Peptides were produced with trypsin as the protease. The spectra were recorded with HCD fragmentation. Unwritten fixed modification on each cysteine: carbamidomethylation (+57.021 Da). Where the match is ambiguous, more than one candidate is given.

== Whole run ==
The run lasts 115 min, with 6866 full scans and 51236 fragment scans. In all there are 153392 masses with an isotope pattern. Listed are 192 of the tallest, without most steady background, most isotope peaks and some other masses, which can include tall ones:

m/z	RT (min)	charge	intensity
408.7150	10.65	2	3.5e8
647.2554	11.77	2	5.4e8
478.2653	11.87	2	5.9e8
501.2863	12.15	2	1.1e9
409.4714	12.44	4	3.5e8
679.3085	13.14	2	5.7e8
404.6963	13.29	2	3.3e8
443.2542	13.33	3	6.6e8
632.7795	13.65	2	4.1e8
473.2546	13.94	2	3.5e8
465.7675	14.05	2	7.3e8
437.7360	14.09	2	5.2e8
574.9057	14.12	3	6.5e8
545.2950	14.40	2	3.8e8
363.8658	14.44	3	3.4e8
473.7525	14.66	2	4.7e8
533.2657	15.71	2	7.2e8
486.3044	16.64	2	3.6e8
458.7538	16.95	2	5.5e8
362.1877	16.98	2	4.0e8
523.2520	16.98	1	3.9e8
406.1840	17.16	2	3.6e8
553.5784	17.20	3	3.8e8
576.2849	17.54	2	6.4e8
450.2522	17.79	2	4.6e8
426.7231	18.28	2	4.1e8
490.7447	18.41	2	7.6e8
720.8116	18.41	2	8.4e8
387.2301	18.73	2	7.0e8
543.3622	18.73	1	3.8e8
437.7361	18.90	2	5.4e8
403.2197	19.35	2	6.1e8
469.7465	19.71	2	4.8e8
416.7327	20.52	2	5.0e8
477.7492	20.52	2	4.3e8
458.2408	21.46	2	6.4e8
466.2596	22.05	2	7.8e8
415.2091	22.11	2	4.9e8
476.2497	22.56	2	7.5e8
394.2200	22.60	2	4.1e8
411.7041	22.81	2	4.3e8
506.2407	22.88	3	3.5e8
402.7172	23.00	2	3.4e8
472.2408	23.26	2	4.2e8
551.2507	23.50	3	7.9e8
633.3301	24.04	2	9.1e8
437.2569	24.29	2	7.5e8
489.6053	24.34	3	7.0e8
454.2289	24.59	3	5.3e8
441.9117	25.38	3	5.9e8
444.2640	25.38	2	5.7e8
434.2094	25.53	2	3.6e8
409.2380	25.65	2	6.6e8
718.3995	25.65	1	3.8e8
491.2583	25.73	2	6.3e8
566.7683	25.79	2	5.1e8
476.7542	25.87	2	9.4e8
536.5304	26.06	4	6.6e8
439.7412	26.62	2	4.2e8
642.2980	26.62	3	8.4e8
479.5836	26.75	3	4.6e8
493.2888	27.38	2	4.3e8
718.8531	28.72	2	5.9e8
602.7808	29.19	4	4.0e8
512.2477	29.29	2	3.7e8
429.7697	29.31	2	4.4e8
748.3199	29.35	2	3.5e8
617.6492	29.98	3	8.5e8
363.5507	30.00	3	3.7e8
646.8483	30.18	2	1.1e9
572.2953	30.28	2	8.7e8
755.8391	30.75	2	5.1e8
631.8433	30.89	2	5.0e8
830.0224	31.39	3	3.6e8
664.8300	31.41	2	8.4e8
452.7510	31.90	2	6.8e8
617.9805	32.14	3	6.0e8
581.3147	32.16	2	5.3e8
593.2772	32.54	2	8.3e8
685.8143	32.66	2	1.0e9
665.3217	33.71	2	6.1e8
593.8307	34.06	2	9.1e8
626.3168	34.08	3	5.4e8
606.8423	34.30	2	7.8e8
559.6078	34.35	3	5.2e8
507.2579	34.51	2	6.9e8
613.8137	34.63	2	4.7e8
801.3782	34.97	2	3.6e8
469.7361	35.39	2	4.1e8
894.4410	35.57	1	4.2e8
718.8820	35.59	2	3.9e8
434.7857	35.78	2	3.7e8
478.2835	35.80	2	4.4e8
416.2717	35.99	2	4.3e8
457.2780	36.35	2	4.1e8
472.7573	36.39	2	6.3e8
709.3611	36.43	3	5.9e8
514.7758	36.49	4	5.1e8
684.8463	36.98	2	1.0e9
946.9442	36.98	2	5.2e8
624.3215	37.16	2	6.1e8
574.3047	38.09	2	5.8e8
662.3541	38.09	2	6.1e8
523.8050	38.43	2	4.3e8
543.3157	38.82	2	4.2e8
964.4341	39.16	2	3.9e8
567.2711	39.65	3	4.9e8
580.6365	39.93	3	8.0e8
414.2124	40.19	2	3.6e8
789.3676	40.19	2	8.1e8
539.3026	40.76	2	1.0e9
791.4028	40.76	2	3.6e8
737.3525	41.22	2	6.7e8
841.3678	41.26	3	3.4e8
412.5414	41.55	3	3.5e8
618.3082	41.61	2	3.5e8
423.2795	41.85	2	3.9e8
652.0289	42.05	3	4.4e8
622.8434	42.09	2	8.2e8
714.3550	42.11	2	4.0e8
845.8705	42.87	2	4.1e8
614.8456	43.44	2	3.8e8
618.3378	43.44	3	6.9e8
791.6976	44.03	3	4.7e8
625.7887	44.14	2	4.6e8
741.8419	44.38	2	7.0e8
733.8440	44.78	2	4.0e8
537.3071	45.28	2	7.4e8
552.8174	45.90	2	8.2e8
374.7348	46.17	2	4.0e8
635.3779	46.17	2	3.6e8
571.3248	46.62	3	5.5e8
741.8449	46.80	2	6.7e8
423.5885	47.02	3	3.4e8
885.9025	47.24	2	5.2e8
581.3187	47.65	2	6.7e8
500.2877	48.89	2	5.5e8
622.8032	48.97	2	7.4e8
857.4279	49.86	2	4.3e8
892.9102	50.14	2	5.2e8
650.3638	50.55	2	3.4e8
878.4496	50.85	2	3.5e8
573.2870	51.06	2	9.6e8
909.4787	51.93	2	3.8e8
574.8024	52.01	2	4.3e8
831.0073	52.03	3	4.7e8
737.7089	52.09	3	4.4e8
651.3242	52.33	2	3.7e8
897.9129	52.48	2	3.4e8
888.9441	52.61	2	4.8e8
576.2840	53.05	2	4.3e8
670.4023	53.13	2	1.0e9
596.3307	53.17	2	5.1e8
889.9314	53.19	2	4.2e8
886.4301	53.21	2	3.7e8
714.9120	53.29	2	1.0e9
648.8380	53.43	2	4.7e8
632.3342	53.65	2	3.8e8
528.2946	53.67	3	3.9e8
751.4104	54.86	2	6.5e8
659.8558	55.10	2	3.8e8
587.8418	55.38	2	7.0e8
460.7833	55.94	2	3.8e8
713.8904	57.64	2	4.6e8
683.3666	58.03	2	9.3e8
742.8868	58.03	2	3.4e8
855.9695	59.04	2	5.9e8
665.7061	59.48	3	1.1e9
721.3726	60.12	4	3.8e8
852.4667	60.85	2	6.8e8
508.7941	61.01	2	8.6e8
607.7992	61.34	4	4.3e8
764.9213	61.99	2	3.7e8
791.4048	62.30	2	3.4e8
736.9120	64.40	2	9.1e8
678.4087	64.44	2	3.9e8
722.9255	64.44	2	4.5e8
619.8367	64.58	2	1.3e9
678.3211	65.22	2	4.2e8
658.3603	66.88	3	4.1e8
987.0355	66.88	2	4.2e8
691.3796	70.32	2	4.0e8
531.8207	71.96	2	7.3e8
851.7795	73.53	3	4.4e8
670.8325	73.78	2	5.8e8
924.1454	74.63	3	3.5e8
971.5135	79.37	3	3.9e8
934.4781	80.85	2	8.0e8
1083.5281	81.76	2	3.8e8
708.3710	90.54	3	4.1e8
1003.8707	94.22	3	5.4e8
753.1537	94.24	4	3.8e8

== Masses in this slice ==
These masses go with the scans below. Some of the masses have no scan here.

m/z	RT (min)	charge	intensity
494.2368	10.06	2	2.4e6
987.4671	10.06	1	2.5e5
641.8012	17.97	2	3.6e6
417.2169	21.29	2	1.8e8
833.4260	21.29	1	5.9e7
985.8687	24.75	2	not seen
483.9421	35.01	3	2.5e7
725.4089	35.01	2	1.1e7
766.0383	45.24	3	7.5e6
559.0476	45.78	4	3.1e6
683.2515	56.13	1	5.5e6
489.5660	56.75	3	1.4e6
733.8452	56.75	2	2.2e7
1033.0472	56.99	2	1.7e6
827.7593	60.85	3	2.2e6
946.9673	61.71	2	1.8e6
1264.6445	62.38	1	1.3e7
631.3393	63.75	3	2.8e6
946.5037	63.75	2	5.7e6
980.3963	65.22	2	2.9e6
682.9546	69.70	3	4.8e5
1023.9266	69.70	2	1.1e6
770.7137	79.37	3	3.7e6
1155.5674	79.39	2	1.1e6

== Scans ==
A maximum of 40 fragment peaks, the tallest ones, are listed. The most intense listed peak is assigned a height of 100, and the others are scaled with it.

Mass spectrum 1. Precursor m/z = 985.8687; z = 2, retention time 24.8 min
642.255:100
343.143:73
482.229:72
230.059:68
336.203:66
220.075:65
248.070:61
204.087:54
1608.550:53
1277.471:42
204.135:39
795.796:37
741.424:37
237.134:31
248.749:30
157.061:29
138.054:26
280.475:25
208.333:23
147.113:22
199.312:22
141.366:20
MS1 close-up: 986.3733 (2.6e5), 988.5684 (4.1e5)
Rank 1: no reliable match

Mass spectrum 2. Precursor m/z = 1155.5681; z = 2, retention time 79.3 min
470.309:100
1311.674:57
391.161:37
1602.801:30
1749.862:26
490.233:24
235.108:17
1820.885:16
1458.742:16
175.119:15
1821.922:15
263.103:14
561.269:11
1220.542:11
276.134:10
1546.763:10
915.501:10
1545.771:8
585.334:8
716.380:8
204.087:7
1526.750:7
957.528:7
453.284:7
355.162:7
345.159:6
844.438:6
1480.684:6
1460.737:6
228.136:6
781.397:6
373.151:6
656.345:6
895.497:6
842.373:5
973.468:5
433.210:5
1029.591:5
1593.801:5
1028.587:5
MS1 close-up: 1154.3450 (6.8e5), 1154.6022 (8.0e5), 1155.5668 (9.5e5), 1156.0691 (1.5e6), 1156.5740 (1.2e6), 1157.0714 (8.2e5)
Rank 1: DFQVAFGSFPQELQMDPVVR
Certainty: confident, 99%
Lower-ranked matches: -
Peak identities:
m/z 175.119: y_1
m/z 228.136: int(QV)
m/z 235.108: a_2
m/z 263.103: b_2
m/z 276.134: int(FQ)
m/z 355.162: int(PQE)
m/z 373.151: b_3-H2O
m/z 391.161: b_3
m/z 453.284: y_4-NH3
m/z 470.309: y_4
m/z 490.233: b_4
m/z 561.269: b_5
m/z 585.334: y_5
m/z 656.345: y_11++
m/z 716.380: y_6
m/z 844.438: y_7
m/z 957.528: y_8
m/z 1311.674: y_11
m/z 1458.742: y_12
m/z 1545.771: y_13
m/z 1546.763: y_13 isotope
m/z 1602.801: y_14
m/z 1749.862: y_15
m/z 1820.885: y_16

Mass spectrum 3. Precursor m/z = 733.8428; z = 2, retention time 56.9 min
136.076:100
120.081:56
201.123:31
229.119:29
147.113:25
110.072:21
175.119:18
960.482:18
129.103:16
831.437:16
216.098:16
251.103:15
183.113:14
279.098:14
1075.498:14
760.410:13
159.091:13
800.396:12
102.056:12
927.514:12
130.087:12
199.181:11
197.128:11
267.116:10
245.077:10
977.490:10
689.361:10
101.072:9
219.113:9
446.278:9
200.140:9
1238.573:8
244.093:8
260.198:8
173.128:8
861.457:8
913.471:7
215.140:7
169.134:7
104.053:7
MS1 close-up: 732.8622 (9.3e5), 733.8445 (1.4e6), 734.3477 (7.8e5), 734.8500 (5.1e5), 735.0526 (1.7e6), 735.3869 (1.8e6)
Rank 1: LDYDEAANEWLK
Certainty: confident, 99%
Lower-ranked matches: -
Peak identities:
m/z 102.056: immonium E
m/z 129.103: y_1-H2O
m/z 130.087: y_1-NH3
m/z 136.076: immonium Y
m/z 147.113: y_1
m/z 159.091: immonium W
m/z 201.123: a_2
m/z 216.098: int(NE-CO)
m/z 229.119: b_2
m/z 244.093: int(NE)
m/z 245.077: int(DE)
m/z 251.103: int(DY-CO)
m/z 260.198: y_2
m/z 279.098: int(DY)
m/z 446.278: y_3
m/z 689.361: y_5
m/z 831.437: y_7
m/z 960.482: y_8
m/z 1075.498: y_9
m/z 1238.573: y_10

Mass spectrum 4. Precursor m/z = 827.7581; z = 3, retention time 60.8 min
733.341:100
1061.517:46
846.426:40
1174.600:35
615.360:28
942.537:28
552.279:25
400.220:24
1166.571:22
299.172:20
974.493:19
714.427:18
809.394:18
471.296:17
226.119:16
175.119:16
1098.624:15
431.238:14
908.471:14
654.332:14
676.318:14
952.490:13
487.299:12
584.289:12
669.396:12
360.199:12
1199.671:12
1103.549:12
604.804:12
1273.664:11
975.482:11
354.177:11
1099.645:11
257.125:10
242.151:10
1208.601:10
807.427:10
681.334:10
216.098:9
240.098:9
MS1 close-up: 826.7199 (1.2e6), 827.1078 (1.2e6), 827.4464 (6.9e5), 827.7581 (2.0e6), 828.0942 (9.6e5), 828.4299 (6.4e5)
Rank 1: VAQTPQQAQQQVLSQIGNMAGQR
Certainty: confident, 99%
Lower-ranked matches: -
Peak identities:
m/z 175.119: y_1
m/z 216.098: int(SQ)
m/z 226.119: int(PQ)
m/z 257.125: int(QQ)
m/z 299.172: b_3
m/z 354.177: int(PQQ)
m/z 360.199: y_3
m/z 400.220: b_4
m/z 431.238: y_4
m/z 676.318: y_6
m/z 681.334: int(PQQAQQ)
m/z 733.341: y_7
m/z 846.426: y_8
m/z 952.490: b_9
m/z 974.493: y_9
m/z 1061.517: y_10
m/z 1174.600: y_11
m/z 1208.601: b_11
m/z 1273.664: y_12
Likely also present: LQVEHTVTEEITGVDLVQAQIR (3+, m/z 826.78): b_2 242.151, y_4 487.299, y_5 615.360, y_6 714.427, y_8 942.537, y_10 1098.624, b_10 1166.571, y_11 1199.671

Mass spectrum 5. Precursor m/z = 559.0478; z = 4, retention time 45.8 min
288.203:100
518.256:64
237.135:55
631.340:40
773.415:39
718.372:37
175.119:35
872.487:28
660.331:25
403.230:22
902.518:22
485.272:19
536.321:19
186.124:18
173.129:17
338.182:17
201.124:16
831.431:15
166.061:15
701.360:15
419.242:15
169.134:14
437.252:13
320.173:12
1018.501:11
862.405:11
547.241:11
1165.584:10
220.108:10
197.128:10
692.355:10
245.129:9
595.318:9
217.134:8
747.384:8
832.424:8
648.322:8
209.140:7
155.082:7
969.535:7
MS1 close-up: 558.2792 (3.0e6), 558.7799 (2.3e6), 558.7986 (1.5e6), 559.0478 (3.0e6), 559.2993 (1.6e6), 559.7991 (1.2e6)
Rank 1: VHTVVISTQHSPDISLDDLR selected as M+1
Certainty: confident, 99%
Lower-ranked matches: -
Peak identities:
m/z 173.129: int(TV-CO)
m/z 175.119: y_1
m/z 201.124: int(TV)
m/z 209.140: a_2
m/z 237.135: b_2
m/z 288.203: y_2
m/z 320.173: b_3-H2O
m/z 338.182: b_3
m/z 403.230: y_3
m/z 419.242: b_8++
m/z 437.252: b_4
m/z 518.256: y_4
m/z 536.321: b_5
m/z 595.318: b_11++
m/z 631.340: y_5
m/z 692.355: b_13-H2O++
m/z 701.360: b_13++
m/z 718.372: y_6

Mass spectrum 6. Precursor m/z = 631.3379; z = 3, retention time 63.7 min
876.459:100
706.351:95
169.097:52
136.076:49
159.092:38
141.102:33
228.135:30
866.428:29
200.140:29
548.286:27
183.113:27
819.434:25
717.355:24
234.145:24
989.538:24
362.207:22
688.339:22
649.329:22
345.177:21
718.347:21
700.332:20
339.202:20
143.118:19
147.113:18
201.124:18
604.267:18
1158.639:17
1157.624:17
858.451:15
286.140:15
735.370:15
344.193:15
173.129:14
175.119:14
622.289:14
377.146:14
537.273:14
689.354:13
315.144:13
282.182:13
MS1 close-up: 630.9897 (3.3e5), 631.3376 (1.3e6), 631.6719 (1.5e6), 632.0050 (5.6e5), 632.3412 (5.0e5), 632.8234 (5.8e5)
Rank 1: LNSGYSIPAIGLGTWQSK
Certainty: confident, 99%
Lower-ranked matches: -
Peak identities:
m/z 136.076: immonium Y
m/z 141.102: int(PA-CO)
m/z 147.113: y_1
m/z 159.092: immonium W
m/z 169.097: int(PA)
m/z 173.129: int(SI-CO)
m/z 183.113: int(SI-H2O)
m/z 200.140: a_2
m/z 201.124: int(SI)
m/z 228.135: b_2
m/z 234.145: y_2
m/z 282.182: int(IPA)
m/z 315.144: int(WQ)
m/z 339.202: int(PAIG)
m/z 344.193: y_3-H2O
m/z 345.177: y_3-NH3
m/z 362.207: y_3
m/z 548.286: y_4
m/z 604.267: b_6-H2O
m/z 622.289: b_6
m/z 649.329: y_5
m/z 688.339: y_6-H2O
m/z 706.351: y_6
m/z 717.355: b_7-H2O
m/z 718.347: b_7-NH3
m/z 735.370: b_7
m/z 819.434: y_7
m/z 858.451: y_8-H2O
m/z 876.459: y_8
m/z 989.538: y_9
m/z 1157.624: y_11

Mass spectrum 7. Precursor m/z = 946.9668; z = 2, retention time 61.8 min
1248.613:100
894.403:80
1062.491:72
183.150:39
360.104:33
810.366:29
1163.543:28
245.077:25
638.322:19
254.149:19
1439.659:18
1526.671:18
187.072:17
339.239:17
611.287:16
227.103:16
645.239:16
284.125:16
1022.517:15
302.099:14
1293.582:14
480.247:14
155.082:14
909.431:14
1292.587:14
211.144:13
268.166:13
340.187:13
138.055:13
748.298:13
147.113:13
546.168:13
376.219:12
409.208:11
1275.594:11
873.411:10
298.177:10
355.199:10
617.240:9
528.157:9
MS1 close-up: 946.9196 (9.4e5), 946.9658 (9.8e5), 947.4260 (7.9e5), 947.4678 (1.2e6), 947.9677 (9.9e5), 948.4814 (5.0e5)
Rank 1: VGPLSFETPAPGEMAFDK
Certainty: probable, 90%
Lower-ranked matches: -
Peak identities:
m/z 147.113: y_1
m/z 254.149: b_3
m/z 268.166: int(GPL)
m/z 284.125: int(PGE)
m/z 298.177: int(PLS)
m/z 355.199: int(GPLS)
m/z 409.208: y_3
m/z 480.247: y_4
m/z 611.287: y_5
m/z 894.403: y_8
m/z 1062.491: y_10
m/z 1163.543: y_11
m/z 1292.587: y_12
m/z 1293.582: y_12 isotope
m/z 1439.659: y_13
m/z 1526.671: y_14

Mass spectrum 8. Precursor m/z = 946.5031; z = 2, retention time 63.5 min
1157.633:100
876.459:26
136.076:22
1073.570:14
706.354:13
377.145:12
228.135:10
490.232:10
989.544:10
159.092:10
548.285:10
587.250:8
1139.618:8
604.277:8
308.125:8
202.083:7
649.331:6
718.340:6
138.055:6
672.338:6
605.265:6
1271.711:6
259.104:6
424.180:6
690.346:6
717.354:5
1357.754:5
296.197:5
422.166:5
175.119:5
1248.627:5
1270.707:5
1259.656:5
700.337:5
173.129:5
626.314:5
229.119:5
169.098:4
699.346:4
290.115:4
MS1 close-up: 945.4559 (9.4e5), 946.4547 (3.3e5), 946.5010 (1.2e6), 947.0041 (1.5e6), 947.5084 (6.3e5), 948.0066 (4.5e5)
Same neutral mass as scan 6, in a different charge state and at about the same time. Shared peaks include that scan's b_2, y_4, y_5, y_6, y_8, y_9 and y_11.
Rank 1: LNSGYSIPAIGLGTWQSK
Certainty: confident, 99%
Lower-ranked matches: -
Peak identities:
m/z 136.076: immonium Y
m/z 159.092: immonium W
m/z 169.098: int(PA)
m/z 202.083: int(NS)
m/z 228.135: b_2
m/z 259.104: int(NSG)
m/z 290.115: int(SGY-H2O)
m/z 308.125: int(SGY)
m/z 422.166: int(NSGY)
m/z 548.285: y_4
m/z 604.277: b_6-H2O
m/z 649.331: y_5
m/z 706.354: y_6
m/z 717.354: b_7-H2O
m/z 718.340: b_7-NH3
m/z 876.459: y_8
m/z 989.544: y_9
m/z 1073.570: b_11
m/z 1139.618: y_11-H2O
m/z 1157.633: y_11
m/z 1270.707: y_12
m/z 1271.711: y_12 isotope
m/z 1357.754: y_13

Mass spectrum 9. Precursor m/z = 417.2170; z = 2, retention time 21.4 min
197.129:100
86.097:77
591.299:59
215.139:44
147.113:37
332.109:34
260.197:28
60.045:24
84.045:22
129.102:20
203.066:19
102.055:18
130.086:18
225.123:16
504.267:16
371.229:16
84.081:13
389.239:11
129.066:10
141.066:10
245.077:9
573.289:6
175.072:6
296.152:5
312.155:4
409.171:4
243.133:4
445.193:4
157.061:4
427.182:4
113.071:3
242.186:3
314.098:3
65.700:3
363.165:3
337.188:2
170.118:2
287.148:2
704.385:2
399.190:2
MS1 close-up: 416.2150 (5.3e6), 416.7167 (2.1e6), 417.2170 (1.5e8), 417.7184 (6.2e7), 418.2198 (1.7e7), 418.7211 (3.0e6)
Rank 1: ELSDELK
Certainty: confident, 99%
Lower-ranked matches: -
Peak identities:
m/z 60.045: immonium S
m/z 84.045: immonium E-H2O
m/z 84.081: immonium K-NH3
m/z 86.097: immonium L/I
m/z 102.055: a_1
m/z 129.102: y_1-H2O
m/z 130.086: y_1-NH3
m/z 147.113: y_1
m/z 175.072: int(SD-CO)
m/z 203.066: int(SD)
m/z 215.139: a_2
m/z 225.123: b_2-H2O
m/z 242.186: y_2-H2O
m/z 243.133: b_2
m/z 245.077: int(DE)
m/z 260.197: y_2
m/z 287.148: y_5-H2O++
m/z 296.152: y_5++
m/z 312.155: b_3-H2O
m/z 314.098: int(SDE-H2O)
m/z 332.109: int(SDE)
m/z 371.229: y_3-H2O
m/z 389.239: y_3
m/z 427.182: b_4-H2O
m/z 445.193: b_4
m/z 504.267: y_4
m/z 573.289: y_5-H2O
m/z 591.299: y_5
m/z 704.385: y_6

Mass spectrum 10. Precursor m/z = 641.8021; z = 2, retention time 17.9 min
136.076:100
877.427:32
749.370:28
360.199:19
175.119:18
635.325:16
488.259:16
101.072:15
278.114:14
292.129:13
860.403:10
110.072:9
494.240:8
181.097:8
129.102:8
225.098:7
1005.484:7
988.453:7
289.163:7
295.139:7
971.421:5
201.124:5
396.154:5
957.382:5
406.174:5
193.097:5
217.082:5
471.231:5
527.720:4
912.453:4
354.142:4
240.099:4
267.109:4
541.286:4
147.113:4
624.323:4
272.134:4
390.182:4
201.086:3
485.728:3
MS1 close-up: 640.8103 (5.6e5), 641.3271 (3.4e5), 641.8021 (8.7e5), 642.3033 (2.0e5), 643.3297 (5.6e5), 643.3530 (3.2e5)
Rank 1: GGYQQNFQANR
Certainty: confident, 99%
Lower-ranked matches: -
Peak identities:
m/z 101.072: immonium Q
m/z 136.076: immonium Y
m/z 175.119: y_1
m/z 272.134: y_2-NH3
m/z 278.114: b_3
m/z 289.163: y_2
m/z 292.129: int(YQ)
m/z 360.199: y_3
m/z 406.174: b_4
m/z 471.231: y_4-NH3
m/z 488.259: y_4
m/z 635.325: y_5
m/z 749.370: y_6
m/z 860.403: y_7-NH3
m/z 877.427: y_7
m/z 988.453: y_8-NH3
m/z 1005.484: y_8

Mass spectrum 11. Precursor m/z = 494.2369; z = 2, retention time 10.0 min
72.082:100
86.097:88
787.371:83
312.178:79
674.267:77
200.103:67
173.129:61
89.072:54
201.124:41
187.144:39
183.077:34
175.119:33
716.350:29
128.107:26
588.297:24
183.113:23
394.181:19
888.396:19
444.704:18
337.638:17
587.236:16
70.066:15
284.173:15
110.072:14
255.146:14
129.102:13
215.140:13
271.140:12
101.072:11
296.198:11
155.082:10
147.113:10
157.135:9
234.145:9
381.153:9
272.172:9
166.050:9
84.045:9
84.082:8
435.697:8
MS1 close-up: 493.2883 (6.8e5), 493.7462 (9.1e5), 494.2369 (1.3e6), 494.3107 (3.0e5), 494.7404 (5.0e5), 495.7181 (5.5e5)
Rank 1: VTLSCDHR
Certainty: confident, 99%
Lower-ranked matches: -
Peak identities:
m/z 72.082: immonium V
m/z 86.097: immonium L/I
m/z 110.072: immonium H
m/z 173.129: a_2
m/z 175.119: y_1
m/z 183.113: b_2-H2O
m/z 187.144: int(TL-CO)
m/z 201.124: b_2
m/z 215.140: int(TL)
m/z 296.198: b_3-H2O
m/z 312.178: y_2
m/z 337.638: y_5++
m/z 394.181: y_6++
m/z 435.697: y_7-H2O++
m/z 444.704: y_7++
m/z 587.236: y_4
m/z 674.267: y_5
m/z 888.396: y_7

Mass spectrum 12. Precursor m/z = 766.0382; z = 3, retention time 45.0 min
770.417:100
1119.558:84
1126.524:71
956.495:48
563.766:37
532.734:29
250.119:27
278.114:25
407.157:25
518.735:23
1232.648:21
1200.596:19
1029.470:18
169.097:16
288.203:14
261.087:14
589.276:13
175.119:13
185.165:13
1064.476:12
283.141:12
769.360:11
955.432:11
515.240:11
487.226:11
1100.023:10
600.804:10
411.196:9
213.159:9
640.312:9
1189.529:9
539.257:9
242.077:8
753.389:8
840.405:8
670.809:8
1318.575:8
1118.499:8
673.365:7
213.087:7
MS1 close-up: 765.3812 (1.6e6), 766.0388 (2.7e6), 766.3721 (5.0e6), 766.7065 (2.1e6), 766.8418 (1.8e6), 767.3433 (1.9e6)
Rank 1: no peptide assigned
Seems to contain ions of: NYEPPYEFQMSK (2+, m/z 766.84): b_2 278.114, b_3 407.157, y_5 640.312, y_6 769.360, y_8 1029.470, y_9 1126.524

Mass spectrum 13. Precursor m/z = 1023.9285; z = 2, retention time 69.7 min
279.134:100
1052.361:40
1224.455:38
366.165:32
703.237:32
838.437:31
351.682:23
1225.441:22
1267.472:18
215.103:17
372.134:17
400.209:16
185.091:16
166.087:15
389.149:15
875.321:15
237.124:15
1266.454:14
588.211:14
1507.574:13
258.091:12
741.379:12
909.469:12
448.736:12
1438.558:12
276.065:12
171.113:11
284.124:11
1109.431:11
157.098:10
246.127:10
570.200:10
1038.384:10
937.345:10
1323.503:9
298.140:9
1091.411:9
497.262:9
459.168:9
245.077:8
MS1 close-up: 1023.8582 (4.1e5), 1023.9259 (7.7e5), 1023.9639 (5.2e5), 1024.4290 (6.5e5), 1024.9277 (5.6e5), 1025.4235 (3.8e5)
Rank 1: TAPCNSEDYADVDCLVAF
Certainty: probable, 90%
Lower-ranked matches: -
Peak identities:
m/z 166.087: y_1
m/z 237.124: y_2
m/z 875.321: b_8
m/z 1038.384: b_9
m/z 1091.411: b_10-H2O
m/z 1109.431: b_10
m/z 1224.455: b_11
m/z 1323.503: b_12
m/z 1438.558: b_13

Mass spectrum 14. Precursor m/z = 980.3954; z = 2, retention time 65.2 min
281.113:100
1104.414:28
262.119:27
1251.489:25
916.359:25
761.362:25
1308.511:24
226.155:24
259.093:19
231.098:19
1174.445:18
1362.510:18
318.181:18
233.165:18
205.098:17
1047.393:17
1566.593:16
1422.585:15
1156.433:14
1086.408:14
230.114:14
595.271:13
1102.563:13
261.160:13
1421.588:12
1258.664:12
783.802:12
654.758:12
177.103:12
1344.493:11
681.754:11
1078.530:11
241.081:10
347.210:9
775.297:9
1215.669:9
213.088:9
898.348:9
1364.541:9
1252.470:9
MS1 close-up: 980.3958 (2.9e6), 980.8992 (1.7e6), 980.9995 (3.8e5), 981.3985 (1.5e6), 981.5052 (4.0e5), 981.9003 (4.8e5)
Rank 1: EEPKEESDDDMGFGLFD
Certainty: probable, 90%
Lower-ranked matches: -
Peak identities:
m/z 231.098: a_2
m/z 241.081: b_2-H2O
m/z 259.093: b_2
m/z 262.119: int(GFG)
m/z 281.113: y_2
m/z 318.181: int(FGL)
m/z 595.271: b_5-H2O
m/z 681.754: b_12++
m/z 783.802: b_14++
m/z 1156.433: b_10-H2O
m/z 1174.445: b_10
m/z 1344.493: b_12-H2O
m/z 1362.510: b_12
m/z 1566.593: b_14

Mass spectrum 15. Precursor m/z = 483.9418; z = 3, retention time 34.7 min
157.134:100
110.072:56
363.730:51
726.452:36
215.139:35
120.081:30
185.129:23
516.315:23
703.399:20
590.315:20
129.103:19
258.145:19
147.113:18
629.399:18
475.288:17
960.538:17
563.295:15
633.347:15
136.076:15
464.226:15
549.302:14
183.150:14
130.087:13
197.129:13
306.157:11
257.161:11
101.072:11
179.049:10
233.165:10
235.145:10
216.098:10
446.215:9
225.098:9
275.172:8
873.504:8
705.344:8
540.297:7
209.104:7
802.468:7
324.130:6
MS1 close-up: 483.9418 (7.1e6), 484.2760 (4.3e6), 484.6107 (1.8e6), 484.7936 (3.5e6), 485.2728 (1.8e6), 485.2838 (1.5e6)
Rank 1: ALPAHSAVLDSLQK
Certainty: confident, 99%
Lower-ranked matches: -
Peak identities:
m/z 101.072: immonium Q
m/z 110.072: immonium H
m/z 129.103: y_1-H2O
m/z 130.087: y_1-NH3
m/z 147.113: y_1
m/z 157.134: a_2
m/z 185.129: b_2
m/z 209.104: int(AH)
m/z 225.098: int(HS)
m/z 257.161: y_2-H2O
m/z 258.145: y_2-NH3
m/z 275.172: y_2
m/z 306.157: int(PAH)
m/z 464.226: int(PAHSA)
m/z 475.288: y_4
m/z 540.297: y_10-H2O++
m/z 549.302: y_10++
m/z 563.295: int(PAHSAV)
m/z 590.315: y_5
m/z 633.347: y_12++
m/z 703.399: y_6
m/z 802.468: y_7
m/z 873.504: y_8
m/z 960.538: y_9

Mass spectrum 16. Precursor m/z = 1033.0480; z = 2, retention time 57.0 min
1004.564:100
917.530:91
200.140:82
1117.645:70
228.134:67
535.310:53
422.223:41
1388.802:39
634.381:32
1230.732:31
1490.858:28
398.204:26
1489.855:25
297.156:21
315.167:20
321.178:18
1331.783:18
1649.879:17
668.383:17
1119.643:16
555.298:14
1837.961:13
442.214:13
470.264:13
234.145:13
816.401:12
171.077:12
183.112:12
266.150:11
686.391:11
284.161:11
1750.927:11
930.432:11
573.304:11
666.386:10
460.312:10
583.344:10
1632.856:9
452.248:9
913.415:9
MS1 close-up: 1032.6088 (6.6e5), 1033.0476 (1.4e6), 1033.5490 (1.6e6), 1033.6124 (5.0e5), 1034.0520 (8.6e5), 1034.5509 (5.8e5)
Rank 1: NISTCTGTLLSPSVVLTSSK
Certainty: confident, 99%
Lower-ranked matches: -
Peak identities:
m/z 200.140: a_2
m/z 228.134: b_2
m/z 234.145: y_2
m/z 266.150: int(PSV-H2O)
m/z 284.161: int(PSV)
m/z 297.156: b_3-H2O
m/z 315.167: b_3
m/z 321.178: y_3
m/z 398.204: b_4-H2O
m/z 422.223: y_4
m/z 535.310: y_5
m/z 634.381: y_6
m/z 686.391: y_14-NH3++
m/z 917.530: y_9
m/z 930.432: b_9-H2O
m/z 1004.564: y_10
m/z 1117.645: y_11
m/z 1230.732: y_12
m/z 1331.783: y_13
m/z 1388.802: y_14
m/z 1489.855: y_15
m/z 1490.858: y_15 isotope
m/z 1632.856: y_16-NH3
m/z 1649.879: y_16
m/z 1750.927: y_17
m/z 1837.961: y_18

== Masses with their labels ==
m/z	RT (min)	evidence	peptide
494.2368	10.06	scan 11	VTLSCDHR
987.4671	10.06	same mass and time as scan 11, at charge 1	VTLSCDHR
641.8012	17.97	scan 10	GGYQQNFQANR
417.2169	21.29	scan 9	ELSDELK
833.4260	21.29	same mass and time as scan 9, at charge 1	ELSDELK
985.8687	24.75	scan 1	no label
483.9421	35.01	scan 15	ALPAHSAVLDSLQK
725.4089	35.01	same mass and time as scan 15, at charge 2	ALPAHSAVLDSLQK
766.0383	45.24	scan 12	no label
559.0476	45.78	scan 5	VHTVVISTQHSPDISLDDLR selected as M+1
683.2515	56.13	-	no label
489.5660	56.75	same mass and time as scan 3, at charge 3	LDYDEAANEWLK
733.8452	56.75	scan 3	LDYDEAANEWLK
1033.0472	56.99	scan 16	NISTCTGTLLSPSVVLTSSK
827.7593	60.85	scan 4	VAQTPQQAQQQVLSQIGNMAGQR
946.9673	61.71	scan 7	VGPLSFETPAPGEMAFDK
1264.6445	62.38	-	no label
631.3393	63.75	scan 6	LNSGYSIPAIGLGTWQSK
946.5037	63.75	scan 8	LNSGYSIPAIGLGTWQSK
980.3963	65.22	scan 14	EEPKEESDDDMGFGLFD
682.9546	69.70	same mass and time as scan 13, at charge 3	TAPCNSEDYADVDCLVAF
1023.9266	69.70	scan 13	TAPCNSEDYADVDCLVAF
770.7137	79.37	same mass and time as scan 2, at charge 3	DFQVAFGSFPQELQMDPVVR
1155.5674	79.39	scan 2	DFQVAFGSFPQELQMDPVVR